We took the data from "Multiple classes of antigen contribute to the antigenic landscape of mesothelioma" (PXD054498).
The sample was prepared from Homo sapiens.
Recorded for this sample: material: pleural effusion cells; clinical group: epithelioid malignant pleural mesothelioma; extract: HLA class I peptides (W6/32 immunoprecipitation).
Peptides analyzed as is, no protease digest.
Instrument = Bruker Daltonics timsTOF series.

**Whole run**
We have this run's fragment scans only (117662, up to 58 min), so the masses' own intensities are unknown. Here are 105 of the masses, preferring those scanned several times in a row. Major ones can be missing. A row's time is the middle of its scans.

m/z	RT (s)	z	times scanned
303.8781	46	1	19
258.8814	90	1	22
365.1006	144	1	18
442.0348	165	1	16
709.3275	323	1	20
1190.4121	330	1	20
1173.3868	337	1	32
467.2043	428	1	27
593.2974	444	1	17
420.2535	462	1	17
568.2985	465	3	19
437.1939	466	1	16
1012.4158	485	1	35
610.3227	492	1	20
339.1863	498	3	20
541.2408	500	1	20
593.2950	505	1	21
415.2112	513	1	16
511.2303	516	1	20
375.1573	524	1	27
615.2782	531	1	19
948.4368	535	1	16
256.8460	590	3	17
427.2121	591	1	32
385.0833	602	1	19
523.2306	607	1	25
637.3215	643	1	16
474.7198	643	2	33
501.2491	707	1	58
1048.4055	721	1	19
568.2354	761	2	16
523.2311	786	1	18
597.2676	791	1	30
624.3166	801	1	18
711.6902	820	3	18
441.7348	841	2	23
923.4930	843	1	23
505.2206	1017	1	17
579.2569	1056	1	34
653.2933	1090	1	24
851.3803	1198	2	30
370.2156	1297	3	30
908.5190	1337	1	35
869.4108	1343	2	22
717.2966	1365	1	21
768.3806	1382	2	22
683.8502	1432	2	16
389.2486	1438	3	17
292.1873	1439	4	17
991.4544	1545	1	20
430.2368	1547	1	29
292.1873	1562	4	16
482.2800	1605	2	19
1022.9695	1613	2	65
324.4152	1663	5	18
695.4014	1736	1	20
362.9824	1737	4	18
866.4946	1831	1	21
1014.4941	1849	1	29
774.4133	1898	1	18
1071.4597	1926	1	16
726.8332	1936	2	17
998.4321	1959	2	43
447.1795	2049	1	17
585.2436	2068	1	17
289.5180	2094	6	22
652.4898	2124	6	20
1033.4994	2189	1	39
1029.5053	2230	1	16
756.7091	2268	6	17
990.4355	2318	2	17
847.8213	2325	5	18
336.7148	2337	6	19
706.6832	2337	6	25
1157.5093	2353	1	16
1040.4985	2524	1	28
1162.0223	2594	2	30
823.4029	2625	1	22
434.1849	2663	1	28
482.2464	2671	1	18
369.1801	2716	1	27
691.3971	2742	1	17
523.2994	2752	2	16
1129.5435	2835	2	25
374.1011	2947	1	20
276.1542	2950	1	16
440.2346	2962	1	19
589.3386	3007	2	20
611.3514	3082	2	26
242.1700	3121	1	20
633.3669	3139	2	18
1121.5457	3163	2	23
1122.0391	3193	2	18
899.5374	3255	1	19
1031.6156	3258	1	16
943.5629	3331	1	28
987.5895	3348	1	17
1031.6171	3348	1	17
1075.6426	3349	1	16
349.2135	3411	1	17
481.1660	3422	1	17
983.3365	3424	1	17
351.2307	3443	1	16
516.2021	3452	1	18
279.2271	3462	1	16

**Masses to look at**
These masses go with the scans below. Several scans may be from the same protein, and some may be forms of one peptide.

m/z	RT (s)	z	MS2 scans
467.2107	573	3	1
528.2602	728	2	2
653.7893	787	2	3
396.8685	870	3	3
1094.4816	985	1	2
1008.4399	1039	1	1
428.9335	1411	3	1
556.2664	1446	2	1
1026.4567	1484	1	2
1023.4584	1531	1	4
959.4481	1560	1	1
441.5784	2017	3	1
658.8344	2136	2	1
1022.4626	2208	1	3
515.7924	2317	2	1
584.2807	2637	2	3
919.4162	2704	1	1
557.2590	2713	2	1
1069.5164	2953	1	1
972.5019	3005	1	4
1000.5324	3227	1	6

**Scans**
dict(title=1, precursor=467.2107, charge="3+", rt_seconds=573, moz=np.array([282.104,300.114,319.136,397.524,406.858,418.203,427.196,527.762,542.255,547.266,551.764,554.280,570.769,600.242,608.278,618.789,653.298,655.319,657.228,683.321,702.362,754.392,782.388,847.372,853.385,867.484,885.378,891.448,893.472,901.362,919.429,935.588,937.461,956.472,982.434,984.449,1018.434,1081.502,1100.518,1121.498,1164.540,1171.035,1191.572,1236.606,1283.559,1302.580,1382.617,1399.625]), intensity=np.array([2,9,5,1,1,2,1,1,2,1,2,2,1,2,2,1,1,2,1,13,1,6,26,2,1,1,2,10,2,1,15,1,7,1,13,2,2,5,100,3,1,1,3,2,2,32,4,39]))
Marked peaks:
319.136,y2+
418.203,y3+
847.372,y6+
1100.518,y8+
608.278,y9++
1302.580,y10+
300.114,b3+
853.385,b7+
427.196,b7++
982.434,b8+
1081.502,b9+
542.255,y8-NH3++
282.104,b3-H2O+
1399.625,prec+
554.280,internal PRYH
683.321,internal PRYHE
782.388,internal PRYHEV
Interpretation: PSDPRYHEVHY (secure, 99%)
Source protein: 28S rRNA (cytosine-C(5))-methyltransferase (NSUN5, Q96P11)

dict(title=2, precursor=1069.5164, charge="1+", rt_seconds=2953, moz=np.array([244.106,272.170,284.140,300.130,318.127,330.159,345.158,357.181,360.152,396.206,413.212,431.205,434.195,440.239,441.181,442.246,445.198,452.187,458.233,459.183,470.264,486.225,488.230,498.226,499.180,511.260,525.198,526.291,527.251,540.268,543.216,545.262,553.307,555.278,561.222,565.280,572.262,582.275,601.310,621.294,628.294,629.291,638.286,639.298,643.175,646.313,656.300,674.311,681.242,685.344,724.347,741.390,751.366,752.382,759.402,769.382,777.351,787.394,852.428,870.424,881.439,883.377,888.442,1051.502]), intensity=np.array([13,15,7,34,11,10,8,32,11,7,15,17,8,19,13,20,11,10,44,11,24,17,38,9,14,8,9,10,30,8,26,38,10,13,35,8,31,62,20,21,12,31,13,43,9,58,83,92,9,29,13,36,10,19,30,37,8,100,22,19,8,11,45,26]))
Marked peaks:
396.206,y3+
582.275,y4+
639.298,y5+
752.382,y6+
881.439,y7+
318.127,b3+
431.205,b4+
488.230,b5+
674.311,b6+
787.394,b7+
888.442,b8+
621.294,y5-H2O+
413.212,b4-H2O+
656.300,b6-H2O+
769.382,b7-H2O+
870.424,b8-H2O+
646.313,a6+
759.402,a7+
1051.502,prec-H2O+
244.106,internal GW
330.159,internal SEI
458.233,internal GWLT
470.264,internal IGWL
486.225,internal EIGW
Interpretation: TSEIGWLTY (secure, 99%)
Source protein: Ephrin type-B receptor 6 (EPHB6, O15197)

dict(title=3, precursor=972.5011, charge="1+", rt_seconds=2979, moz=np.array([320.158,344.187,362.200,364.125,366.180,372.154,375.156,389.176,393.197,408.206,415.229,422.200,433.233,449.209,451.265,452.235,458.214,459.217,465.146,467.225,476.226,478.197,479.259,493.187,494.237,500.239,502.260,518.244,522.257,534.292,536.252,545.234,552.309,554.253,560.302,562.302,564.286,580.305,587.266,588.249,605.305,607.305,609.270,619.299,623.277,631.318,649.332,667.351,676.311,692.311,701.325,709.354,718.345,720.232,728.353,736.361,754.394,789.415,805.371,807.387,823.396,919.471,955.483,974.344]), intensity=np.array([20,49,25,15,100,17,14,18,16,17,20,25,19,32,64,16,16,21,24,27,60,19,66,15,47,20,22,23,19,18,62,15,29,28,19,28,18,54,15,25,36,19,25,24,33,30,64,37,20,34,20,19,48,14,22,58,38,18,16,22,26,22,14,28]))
Marked peaks:
393.197,y4+
494.237,y5+
366.180,b3+
479.259,b4+
580.305,b5+
667.351,b6+
754.394,b7+
476.226,y5-H2O+
562.302,b5-H2O+
649.332,b6-H2O+
736.361,b7-H2O+
823.396,b8-H2O+
451.265,a4+
552.309,a5+
955.483,prec-NH3+
362.200,internal FIT
Interpretation: FAFITSSSL (secure, 99%)
Source protein: DmX-like protein 2 (DMXL2, Q8TDJ6)

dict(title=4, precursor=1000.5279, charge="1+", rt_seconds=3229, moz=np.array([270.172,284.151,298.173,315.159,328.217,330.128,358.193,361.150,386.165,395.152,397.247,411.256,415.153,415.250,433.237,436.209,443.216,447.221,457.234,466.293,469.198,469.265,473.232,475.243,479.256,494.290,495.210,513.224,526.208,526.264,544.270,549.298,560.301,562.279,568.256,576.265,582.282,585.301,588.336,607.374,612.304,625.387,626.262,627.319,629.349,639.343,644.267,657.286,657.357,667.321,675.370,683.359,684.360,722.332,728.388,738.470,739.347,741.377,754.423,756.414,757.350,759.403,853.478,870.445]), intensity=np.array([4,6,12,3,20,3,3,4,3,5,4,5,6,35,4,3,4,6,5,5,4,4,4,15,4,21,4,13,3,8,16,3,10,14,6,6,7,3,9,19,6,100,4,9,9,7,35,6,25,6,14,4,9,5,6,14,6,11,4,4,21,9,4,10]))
Marked peaks:
447.221,y4+
560.301,y5+
657.357,y6+
853.478,y8+
625.387,b6+
754.423,b7+
639.343,y6-H2O+
607.374,b6-H2O+
526.264,internal PLAED
Interpretation: FVPPLAEDL (secure, 98%)
Source protein: Arf-GAP with Rho-GAP domain, ANK repeat and PH domain-containing protein 1 (ARAP1, Q96P48)

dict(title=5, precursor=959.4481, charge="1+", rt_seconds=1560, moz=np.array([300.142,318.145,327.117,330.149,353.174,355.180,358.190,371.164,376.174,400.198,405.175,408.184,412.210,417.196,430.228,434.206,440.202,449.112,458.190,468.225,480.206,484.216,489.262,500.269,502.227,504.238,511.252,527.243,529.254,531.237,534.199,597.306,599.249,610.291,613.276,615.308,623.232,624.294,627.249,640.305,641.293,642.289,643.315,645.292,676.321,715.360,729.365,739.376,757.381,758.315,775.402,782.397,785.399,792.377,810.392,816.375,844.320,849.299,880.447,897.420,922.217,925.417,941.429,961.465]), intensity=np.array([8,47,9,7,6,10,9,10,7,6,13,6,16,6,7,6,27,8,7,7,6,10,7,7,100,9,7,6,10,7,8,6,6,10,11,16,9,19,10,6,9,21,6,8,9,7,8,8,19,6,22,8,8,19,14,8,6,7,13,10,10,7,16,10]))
Marked peaks:
318.145,y3+
405.175,y4+
502.227,y5+
615.308,y6+
810.392,b9+
484.216,y5-H2O+
597.306,y6-H2O+
440.202,b5-H2O+
624.294,b7-H2O+
792.377,b9-H2O+
782.397,a9+
941.429,prec-H2O+
353.174,internal PSPA
Interpretation: GEASLPSPAM (secure, 99%)
Source protein: Putative monooxygenase p33MONOX (KIAA1191, Q96A73)

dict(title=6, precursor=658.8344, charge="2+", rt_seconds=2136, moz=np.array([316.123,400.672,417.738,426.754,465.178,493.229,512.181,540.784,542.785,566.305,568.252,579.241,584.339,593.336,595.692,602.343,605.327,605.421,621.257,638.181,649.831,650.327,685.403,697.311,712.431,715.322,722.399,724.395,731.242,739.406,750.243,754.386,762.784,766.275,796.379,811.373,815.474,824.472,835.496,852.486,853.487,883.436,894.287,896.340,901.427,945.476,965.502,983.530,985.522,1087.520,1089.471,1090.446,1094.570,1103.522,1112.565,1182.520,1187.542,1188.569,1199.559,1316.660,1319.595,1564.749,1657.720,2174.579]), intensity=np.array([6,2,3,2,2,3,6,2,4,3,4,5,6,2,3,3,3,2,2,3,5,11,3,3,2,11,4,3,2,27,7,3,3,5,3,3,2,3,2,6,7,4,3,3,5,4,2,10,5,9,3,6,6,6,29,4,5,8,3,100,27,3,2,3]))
Marked peaks:
465.178,y3+
715.322,y5+
901.427,y7+
1087.520,y9+
1188.569,y10+
602.343,b6+
739.406,b7+
852.486,b8+
426.754,b8++
983.530,b9+
1112.565,b10+
316.123,y2-H2O+
697.311,y5-H2O+
796.379,y6-H2O+
584.339,b6-H2O+
417.738,b8-H2O++
1094.570,b10-H2O+
649.831,prec-H2O++
650.327,prec-NH3++
1316.660,prec+
Interpretation: KTSVSVHLMEW (secure, 99%)
Source protein: DmX-like protein 2 (DMXL2, Q8TDJ6)

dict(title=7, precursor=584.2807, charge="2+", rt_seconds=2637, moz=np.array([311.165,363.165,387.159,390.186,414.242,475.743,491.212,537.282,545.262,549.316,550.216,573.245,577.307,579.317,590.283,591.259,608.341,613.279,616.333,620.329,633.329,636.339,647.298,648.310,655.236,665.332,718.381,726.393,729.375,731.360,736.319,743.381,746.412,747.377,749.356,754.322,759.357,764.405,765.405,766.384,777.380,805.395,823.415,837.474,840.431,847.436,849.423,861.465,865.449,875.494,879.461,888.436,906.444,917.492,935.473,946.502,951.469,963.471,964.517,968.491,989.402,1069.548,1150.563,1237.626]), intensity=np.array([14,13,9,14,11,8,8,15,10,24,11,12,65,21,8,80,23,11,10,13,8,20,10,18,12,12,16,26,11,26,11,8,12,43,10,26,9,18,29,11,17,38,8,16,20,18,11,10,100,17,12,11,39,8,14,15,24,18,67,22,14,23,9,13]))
Marked peaks:
363.165,y3+
591.259,y5+
754.322,y6+
414.242,b3+
577.307,b4+
805.395,b6+
906.444,b7+
963.471,b8+
573.245,y5-H2O+
736.319,y6-H2O+
888.436,b7-H2O+
549.316,a4+
935.473,a8+
Interpretation: KVWYPMTGW (secure, 99%)
Source protein: DmX-like protein 2 (DMXL2, Q8TDJ6)
Further peaks fit a co-eluting peptide: VTQNFKFVW (2+), giving y4+ 579.317, b5+ 590.283, b6+ 718.381, y5+ 726.393, y6+ 840.431, b7+ 865.449, b8+ 964.517, y7+ 968.491, y8+ 1069.548

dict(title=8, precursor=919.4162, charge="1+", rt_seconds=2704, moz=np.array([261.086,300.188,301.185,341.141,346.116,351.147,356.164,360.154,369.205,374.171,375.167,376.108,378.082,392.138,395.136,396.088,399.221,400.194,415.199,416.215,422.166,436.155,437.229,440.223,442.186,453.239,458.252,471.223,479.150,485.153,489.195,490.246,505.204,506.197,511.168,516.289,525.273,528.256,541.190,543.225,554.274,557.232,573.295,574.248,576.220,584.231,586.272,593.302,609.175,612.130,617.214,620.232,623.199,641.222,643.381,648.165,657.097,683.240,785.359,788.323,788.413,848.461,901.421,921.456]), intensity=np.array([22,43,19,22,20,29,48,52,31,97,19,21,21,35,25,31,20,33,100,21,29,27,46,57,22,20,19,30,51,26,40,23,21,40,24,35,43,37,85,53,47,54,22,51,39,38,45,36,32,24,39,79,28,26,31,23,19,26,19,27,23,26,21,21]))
Marked peaks:
300.188,y3+
261.086,b2+
374.171,b3+
505.204,b4+
620.232,b5+
788.323,b7+
901.421,prec-H2O+
Interpretation: MELMDPAL (probable, 95%)
Source protein: Ras and Rab interactor 3 (RIN3, Q8TB24)

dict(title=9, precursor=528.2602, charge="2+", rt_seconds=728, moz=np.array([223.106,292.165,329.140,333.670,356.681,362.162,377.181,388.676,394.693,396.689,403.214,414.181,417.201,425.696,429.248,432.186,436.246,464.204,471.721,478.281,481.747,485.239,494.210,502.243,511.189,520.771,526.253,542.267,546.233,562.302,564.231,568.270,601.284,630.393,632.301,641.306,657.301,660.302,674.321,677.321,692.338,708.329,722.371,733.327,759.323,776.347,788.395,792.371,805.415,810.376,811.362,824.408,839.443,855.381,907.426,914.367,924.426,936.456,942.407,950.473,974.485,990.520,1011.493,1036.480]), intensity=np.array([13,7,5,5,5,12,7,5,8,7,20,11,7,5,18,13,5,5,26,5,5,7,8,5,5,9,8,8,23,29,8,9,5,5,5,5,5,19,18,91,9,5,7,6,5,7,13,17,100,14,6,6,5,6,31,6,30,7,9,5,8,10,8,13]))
Marked peaks:
564.231,y5+
692.338,y6+
805.415,y7+
403.214,y7++
722.371,b6+
924.426,b8+
546.233,y5-H2O+
674.321,y6-H2O+
788.395,y7-NH3+
394.693,y7-NH3++
907.426,b8-NH3+
223.106,a2+
Interpretation: YSIKTEDSL (uncertain, 50%) / YSKIM(+15.99)NGNL (outside chance, 30%)
More than one sequence is compatible with the scan.

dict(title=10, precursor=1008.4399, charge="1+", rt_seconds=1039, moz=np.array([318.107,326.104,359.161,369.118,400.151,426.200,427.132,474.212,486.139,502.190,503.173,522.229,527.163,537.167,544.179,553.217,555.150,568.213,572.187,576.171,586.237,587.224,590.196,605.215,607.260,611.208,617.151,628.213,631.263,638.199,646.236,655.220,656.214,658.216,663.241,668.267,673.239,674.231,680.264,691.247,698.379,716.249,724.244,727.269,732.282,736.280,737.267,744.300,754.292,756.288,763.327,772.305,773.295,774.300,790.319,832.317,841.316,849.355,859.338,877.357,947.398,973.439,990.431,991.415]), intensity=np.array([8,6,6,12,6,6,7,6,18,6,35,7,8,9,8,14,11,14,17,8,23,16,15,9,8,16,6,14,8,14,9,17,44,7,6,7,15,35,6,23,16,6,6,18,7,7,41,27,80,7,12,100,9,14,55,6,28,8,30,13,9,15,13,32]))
Marked peaks:
503.173,b5+
590.196,b6+
691.247,b7+
790.319,b8+
877.357,b9+
486.139,b5-NH3+
572.187,b6-H2O+
673.239,b7-H2O+
674.231,b7-NH3+
772.305,b8-H2O+
773.295,b8-NH3+
859.338,b9-H2O+
849.355,a9+
990.431,prec-H2O+
991.415,prec-NH3+
Interpretation: GEDNSSTVSI (secure, 99%)
Source protein: DmX-like protein 2 (DMXL2, Q8TDJ6)

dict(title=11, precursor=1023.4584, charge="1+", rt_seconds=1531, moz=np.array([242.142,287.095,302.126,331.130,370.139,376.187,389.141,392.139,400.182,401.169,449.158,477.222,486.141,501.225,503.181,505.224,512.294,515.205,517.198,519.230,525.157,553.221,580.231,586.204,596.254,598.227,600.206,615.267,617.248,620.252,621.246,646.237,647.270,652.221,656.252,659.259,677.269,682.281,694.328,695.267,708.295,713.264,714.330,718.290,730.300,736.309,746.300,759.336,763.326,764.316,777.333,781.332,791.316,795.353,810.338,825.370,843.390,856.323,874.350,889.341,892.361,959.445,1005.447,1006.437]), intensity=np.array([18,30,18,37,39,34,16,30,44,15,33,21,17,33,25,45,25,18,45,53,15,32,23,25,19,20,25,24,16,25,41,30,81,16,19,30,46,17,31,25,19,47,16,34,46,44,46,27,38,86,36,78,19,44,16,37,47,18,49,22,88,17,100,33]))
Marked peaks:
519.230,y5+
795.353,y7+
376.187,b3+
505.224,b4+
620.252,b5+
677.269,b6+
764.316,b7+
892.361,b8+
501.225,y5-H2O+
777.333,y7-H2O+
659.259,b6-H2O+
746.300,b7-H2O+
874.350,b8-H2O+
736.309,a7+
1005.447,prec-H2O+
1006.437,prec-NH3+
392.139,internal FED
449.158,internal FEDG
Interpretation: VEFEDGSQL (uncertain, 60%) / VEFEDGSQI (outside chance, 35%)
The I/L forms fit the peaks equally well.
Source protein: Lysine-specific demethylase 4A (KDM4A, O75164) (or a close relative)
Further peaks fit a co-eluting peptide: NTDLGNDLY (1+), giving b6+ 615.267, y6+ 694.328, b7+ 730.300, b8+ 843.390

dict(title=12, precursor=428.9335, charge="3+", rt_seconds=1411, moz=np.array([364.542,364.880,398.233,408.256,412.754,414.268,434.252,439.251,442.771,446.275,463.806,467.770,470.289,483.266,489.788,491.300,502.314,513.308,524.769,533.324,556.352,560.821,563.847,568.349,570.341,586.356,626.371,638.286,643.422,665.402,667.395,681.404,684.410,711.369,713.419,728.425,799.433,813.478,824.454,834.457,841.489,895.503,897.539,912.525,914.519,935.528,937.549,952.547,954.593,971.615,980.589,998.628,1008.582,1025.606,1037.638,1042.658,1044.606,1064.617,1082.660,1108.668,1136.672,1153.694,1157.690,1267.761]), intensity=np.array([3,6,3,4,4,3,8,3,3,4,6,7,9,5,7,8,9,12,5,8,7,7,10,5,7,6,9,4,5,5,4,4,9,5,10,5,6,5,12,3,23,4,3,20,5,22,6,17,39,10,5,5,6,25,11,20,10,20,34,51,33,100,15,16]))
Marked peaks: none
Interpretation: no reliable match

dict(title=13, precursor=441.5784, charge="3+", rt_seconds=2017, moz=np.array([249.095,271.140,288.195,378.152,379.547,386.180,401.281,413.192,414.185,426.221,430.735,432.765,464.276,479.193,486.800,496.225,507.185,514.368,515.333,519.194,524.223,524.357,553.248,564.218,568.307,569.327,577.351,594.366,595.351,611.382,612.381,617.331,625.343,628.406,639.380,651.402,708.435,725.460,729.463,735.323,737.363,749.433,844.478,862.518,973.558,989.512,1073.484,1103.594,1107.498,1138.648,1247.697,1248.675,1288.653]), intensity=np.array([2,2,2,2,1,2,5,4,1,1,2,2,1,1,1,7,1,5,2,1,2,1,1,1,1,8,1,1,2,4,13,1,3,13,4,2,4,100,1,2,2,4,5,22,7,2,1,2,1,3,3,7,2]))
Marked peaks:
288.195,y2+
401.281,y3+
514.368,y4+
628.406,y5+
725.460,y6+
862.518,y7+
569.327,y9++
611.382,y5-NH3+
708.435,y6-NH3+
973.558,y8-NH3+
1248.675,y10-NH3+
413.192,internal FQH
594.366,internal PNILR
Interpretation: GQFQHPNILRL (secure, 99%)
Source protein: Ephrin type-B receptor 6 (EPHB6, O15197)

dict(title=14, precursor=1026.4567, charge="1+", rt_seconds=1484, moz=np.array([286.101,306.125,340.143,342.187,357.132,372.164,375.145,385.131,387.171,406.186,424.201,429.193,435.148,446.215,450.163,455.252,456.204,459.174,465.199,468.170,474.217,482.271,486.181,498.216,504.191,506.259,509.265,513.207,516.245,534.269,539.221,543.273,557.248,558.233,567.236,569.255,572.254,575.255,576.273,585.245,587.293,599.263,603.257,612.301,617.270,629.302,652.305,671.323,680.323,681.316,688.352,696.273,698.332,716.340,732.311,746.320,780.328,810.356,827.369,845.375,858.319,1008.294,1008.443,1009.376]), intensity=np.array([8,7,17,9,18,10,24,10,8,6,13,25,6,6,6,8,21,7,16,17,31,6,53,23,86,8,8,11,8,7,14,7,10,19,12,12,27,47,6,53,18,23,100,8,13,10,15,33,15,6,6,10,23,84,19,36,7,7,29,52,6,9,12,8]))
Marked peaks:
424.201,y3+
652.305,y5+
810.356,y7+
375.145,b4+
504.191,b5+
603.257,b6+
716.340,b7+
845.375,b8+
406.186,y3-H2O+
357.132,b4-H2O+
486.181,b5-H2O+
585.245,b6-H2O+
698.332,b7-H2O+
827.369,b8-H2O+
575.255,a6+
1008.443,prec-H2O+
Interpretation: ESSAEVLEY (secure, 99%)
Source protein: Ras and Rab interactor 3 (RIN3, Q8TB24)

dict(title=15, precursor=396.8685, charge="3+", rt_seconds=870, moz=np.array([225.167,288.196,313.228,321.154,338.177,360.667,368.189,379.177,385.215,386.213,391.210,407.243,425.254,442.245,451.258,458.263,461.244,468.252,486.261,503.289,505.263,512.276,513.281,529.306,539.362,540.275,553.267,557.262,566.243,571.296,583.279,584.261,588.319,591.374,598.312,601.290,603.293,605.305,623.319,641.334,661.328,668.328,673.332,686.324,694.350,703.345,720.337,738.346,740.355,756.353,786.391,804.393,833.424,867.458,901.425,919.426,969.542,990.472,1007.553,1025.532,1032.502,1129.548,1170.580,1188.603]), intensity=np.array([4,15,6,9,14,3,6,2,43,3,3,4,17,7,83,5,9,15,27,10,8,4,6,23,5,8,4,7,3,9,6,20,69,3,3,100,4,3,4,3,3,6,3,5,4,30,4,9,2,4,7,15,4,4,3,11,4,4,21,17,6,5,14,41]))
Marked peaks:
338.177,y2+
451.258,y3+
588.319,y4+
703.345,y5+
804.393,y6+
919.426,y7+
1032.502,y8+
385.215,b3+
486.261,b4+
601.290,b5+
738.346,b6+
321.154,y2-NH3+
571.296,y4-NH3+
686.324,y5-NH3+
786.391,y6-H2O+
368.189,b3-NH3+
468.252,b4-H2O+
583.279,b5-H2O+
584.261,b5-NH3+
720.337,b6-H2O+
360.667,b6-H2O++
833.424,b7-H2O+
458.263,a4+
1188.603,prec+
407.243,internal HLR
386.213,b3+ isotope
Interpretation: RLDTDHLRY (probable, 90%)
Source protein: Arf-GAP with Rho-GAP domain, ANK repeat and PH domain-containing protein 1 (ARAP1, Q96P48)

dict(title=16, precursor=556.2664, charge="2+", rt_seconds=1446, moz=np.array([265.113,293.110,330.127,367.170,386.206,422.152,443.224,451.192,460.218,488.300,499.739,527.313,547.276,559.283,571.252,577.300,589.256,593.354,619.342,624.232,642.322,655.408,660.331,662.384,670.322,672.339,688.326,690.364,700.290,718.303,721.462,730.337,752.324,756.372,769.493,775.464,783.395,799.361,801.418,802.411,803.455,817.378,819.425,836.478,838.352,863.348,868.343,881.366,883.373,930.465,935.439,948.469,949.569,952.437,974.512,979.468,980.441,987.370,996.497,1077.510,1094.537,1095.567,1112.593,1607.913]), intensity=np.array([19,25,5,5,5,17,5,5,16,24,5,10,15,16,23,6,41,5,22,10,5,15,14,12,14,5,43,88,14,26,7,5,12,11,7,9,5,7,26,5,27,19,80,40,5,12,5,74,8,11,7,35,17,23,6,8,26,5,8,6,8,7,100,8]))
Marked peaks:
488.300,y4+
619.342,y5+
690.364,y6+
819.425,y7+
948.469,y8+
293.110,b2+
422.152,b3+
624.232,b5+
752.324,b6+
881.366,b7+
980.441,b8+
801.418,y7-H2O+
802.411,y7-NH3+
930.465,y8-H2O+
863.348,b7-H2O+
265.113,a2+
952.437,a8+
547.276,prec-H2O++
330.127,internal EEA
460.218,internal EAMK
Interpretation: YEEAMKEVL (secure, 99%)
Source protein: Ankycorbin (RAI14, Q9P0K7)
Further peaks fit a co-eluting peptide: YLDKGILKY (2+), giving b5+ 577.300, y5+ 593.354, y6+ 721.462, b7+ 803.455, y7+ 836.478, y8+ 949.569

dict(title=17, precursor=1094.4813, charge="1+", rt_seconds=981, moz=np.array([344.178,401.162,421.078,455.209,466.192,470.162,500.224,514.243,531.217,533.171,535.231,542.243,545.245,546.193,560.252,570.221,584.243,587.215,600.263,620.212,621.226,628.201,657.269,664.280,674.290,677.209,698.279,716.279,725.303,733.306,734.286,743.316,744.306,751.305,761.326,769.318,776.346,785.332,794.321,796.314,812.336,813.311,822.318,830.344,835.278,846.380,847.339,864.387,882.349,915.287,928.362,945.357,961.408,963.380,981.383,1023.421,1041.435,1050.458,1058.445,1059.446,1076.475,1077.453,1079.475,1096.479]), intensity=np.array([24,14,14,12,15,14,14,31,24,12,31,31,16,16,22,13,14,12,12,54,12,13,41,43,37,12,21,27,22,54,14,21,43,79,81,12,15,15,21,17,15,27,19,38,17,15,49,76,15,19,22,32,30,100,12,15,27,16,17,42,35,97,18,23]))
Marked peaks:
535.231,y5+
664.280,y6+
751.305,y7+
864.387,y8+
344.178,b3+
560.252,b5+
674.290,b6+
761.326,b7+
963.380,b9+
734.286,y7-NH3+
846.380,y8-H2O+
542.243,b5-H2O+
657.269,b6-NH3+
743.316,b7-H2O+
744.306,b7-NH3+
830.344,b8-H2O+
1076.475,prec-H2O+
1077.453,prec-NH3+
Interpretation: TEISENSSDL (secure, 99%)
Source protein: Ankycorbin (RAI14, Q9P0K7)

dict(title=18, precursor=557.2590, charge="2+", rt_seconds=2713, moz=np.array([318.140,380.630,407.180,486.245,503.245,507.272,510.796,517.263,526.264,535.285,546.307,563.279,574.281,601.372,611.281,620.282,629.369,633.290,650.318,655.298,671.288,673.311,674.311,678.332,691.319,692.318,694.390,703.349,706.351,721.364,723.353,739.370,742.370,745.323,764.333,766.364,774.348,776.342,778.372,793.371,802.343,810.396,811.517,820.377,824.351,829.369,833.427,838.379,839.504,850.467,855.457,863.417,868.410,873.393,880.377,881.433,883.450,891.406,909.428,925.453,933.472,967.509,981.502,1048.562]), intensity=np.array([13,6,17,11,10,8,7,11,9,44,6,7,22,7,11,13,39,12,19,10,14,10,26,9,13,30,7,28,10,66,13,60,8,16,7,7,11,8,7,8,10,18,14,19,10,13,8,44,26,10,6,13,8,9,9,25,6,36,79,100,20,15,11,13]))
Marked peaks:
611.281,y5+
739.370,y6+
925.453,y7+
503.245,b4+
691.319,b6+
838.379,b7+
909.428,b8+
721.364,y6-H2O+
673.311,b6-H2O+
820.377,b7-H2O+
891.406,b8-H2O+
810.396,a7+
881.433,a8+
Interpretation: GMWKTSFAW (secure, 99%)
Source protein: Lysine-specific demethylase 4A (KDM4A, O75164)

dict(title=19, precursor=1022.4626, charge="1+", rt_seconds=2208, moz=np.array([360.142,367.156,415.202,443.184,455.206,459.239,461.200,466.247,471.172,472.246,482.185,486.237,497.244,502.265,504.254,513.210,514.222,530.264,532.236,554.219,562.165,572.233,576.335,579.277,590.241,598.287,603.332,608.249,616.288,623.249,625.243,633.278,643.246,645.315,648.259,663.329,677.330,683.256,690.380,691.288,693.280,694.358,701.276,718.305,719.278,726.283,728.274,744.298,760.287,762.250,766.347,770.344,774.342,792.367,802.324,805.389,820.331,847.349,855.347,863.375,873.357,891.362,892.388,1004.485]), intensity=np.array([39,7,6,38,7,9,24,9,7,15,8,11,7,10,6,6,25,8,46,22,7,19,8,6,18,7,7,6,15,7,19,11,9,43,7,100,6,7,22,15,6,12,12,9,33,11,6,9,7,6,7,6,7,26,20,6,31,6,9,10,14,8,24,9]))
Marked peaks:
663.329,y6+
792.367,y7+
360.142,b3+
719.278,b6+
820.331,b7+
891.362,b8+
645.315,y6-H2O+
774.342,y7-H2O+
554.219,b5-H2O+
701.276,b6-H2O+
802.324,b7-H2O+
873.357,b8-H2O+
691.288,a6+
863.375,a8+
461.200,internal PDFT
471.172,internal EEPD
532.236,internal PDFTA
Interpretation: TEEPDFTAL (secure, 99%)
Source protein: Retinoblastoma-associated protein (RB1, P06400)

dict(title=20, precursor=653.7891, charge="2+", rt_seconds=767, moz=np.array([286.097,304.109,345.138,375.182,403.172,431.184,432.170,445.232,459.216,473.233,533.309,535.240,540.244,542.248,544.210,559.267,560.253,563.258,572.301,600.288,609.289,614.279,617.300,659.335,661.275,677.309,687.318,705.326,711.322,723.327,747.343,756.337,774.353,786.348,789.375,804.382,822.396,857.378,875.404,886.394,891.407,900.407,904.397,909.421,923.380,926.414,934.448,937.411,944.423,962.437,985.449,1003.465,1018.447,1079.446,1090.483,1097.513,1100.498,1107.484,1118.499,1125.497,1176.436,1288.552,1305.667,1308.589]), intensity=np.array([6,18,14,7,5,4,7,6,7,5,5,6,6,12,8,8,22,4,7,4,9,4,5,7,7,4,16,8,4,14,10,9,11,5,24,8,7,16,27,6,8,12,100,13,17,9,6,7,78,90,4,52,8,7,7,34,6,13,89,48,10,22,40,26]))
Marked peaks:
345.138,y2+
432.170,y3+
661.275,y6+
789.375,y7+
904.397,y8+
1003.465,y9+
1118.499,y10+
304.109,b3+
403.172,b4+
747.343,b7+
804.382,b8+
875.404,b9+
962.437,b10+
1125.497,b11+
563.258,b11++
886.394,y8-H2O+
985.449,y9-H2O+
1100.498,y10-H2O+
286.097,b3-H2O+
786.348,b8-H2O+
857.378,b9-H2O+
944.423,b10-H2O+
1107.484,b11-H2O+
375.182,a4+
934.448,a10+
1097.513,a11+
Interpretation: STDVDKTGASYY (secure, 99%)
Source protein: Eukaryotic translation initiation factor 2A (EIF2A, Q9BY44)

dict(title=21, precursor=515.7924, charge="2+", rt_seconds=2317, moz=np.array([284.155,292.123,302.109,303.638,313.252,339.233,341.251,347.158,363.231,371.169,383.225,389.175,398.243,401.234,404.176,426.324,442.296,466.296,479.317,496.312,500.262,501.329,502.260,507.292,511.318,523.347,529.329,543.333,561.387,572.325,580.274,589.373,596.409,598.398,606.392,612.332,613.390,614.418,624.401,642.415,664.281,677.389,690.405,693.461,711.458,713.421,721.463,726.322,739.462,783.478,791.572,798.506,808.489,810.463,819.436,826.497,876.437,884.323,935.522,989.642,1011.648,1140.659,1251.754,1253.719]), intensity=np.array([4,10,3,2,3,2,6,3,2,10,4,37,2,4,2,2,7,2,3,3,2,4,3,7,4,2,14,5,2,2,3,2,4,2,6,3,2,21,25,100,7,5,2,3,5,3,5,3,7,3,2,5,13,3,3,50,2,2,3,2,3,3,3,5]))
Marked peaks:
292.123,y2+
389.175,y3+
502.260,y4+
341.251,b3+
442.296,b4+
529.329,b5+
642.415,b6+
739.462,b7+
826.497,b8+
371.169,y3-H2O+
511.318,b5-H2O+
624.401,b6-H2O+
721.463,b7-H2O+
808.489,b8-H2O+
313.252,a3+
501.329,a5+
614.418,a6+
711.458,a7+
798.506,a8+
401.234,internal LVTS
Interpretation: KLVTSLPSW (secure, 99%)
Source protein: Sal-like protein 2 (SALL2, Q9Y467)

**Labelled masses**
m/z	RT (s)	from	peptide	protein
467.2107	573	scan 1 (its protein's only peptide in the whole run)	PSDPRYHEVHY	NSUN5 (rests on one peptide)
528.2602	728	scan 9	YSIKTEDSL (only a guess)	-
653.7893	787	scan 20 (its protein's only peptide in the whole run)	STDVDKTGASYY	EIF2A (rests on one peptide)
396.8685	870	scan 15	RLDTDHLRY	ARAP1
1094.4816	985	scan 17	TEISENSSDL	RAI14
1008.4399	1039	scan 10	GEDNSSTVSI	DMXL2
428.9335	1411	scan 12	not assigned	-
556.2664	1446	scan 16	YEEAMKEVL	RAI14
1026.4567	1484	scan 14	ESSAEVLEY	RIN3
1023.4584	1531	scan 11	VEFEDGSQL (I or L uncertain)	KDM4A (or a close relative)
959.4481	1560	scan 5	GEASLPSPAM	KIAA1191
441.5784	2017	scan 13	GQFQHPNILRL	EPHB6
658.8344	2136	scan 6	KTSVSVHLMEW	DMXL2
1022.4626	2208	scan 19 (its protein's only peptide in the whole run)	TEEPDFTAL	RB1 (rests on one peptide)
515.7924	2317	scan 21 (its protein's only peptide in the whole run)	KLVTSLPSW	SALL2 (rests on one peptide)
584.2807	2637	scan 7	KVWYPMTGW	DMXL2
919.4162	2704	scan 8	MELMDPAL	RIN3
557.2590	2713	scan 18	GMWKTSFAW	KDM4A
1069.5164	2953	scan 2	TSEIGWLTY	EPHB6
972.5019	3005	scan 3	FAFITSSSL	DMXL2
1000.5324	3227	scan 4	FVPPLAEDL	ARAP1

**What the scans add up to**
- Scans 2 and 13: 2 peptides of Ephrin type-B receptor 6 (EPHB6, O15197). These scans cover residues 43-51 and 724-734 of its 1021 residues.
- Scans 3, 6, 7 and 10: 4 peptides of DmX-like protein 2 (DMXL2, Q8TDJ6). These scans cover residues 167-177, 195-203, 1058-1067 and 2858-2866 of its 3036 residues.
- Scans 4 and 15: 2 peptides of Arf-GAP with Rho-GAP domain, ANK repeat and PH domain-containing protein 1 (ARAP1, Q96P48). These scans cover residues 351-359 and 849-857 of its 1450 residues.
- Scans 8 and 14: 2 peptides of Ras and Rab interactor 3 (RIN3, Q8TB24). These scans cover residues 107-115 and 811-818 of its 985 residues.
- Scans 11 and 18: 2 peptides of Lysine-specific demethylase 4A (KDM4A, O75164). These scans cover residues 179-187 and 988-996 of its 1064 residues. 1 of the peptides could also come from a close relative.
- Scans 16 and 17: 2 peptides of Ankycorbin (RAI14, Q9P0K7). These scans cover residues 472-481 and 492-500 of its 980 residues.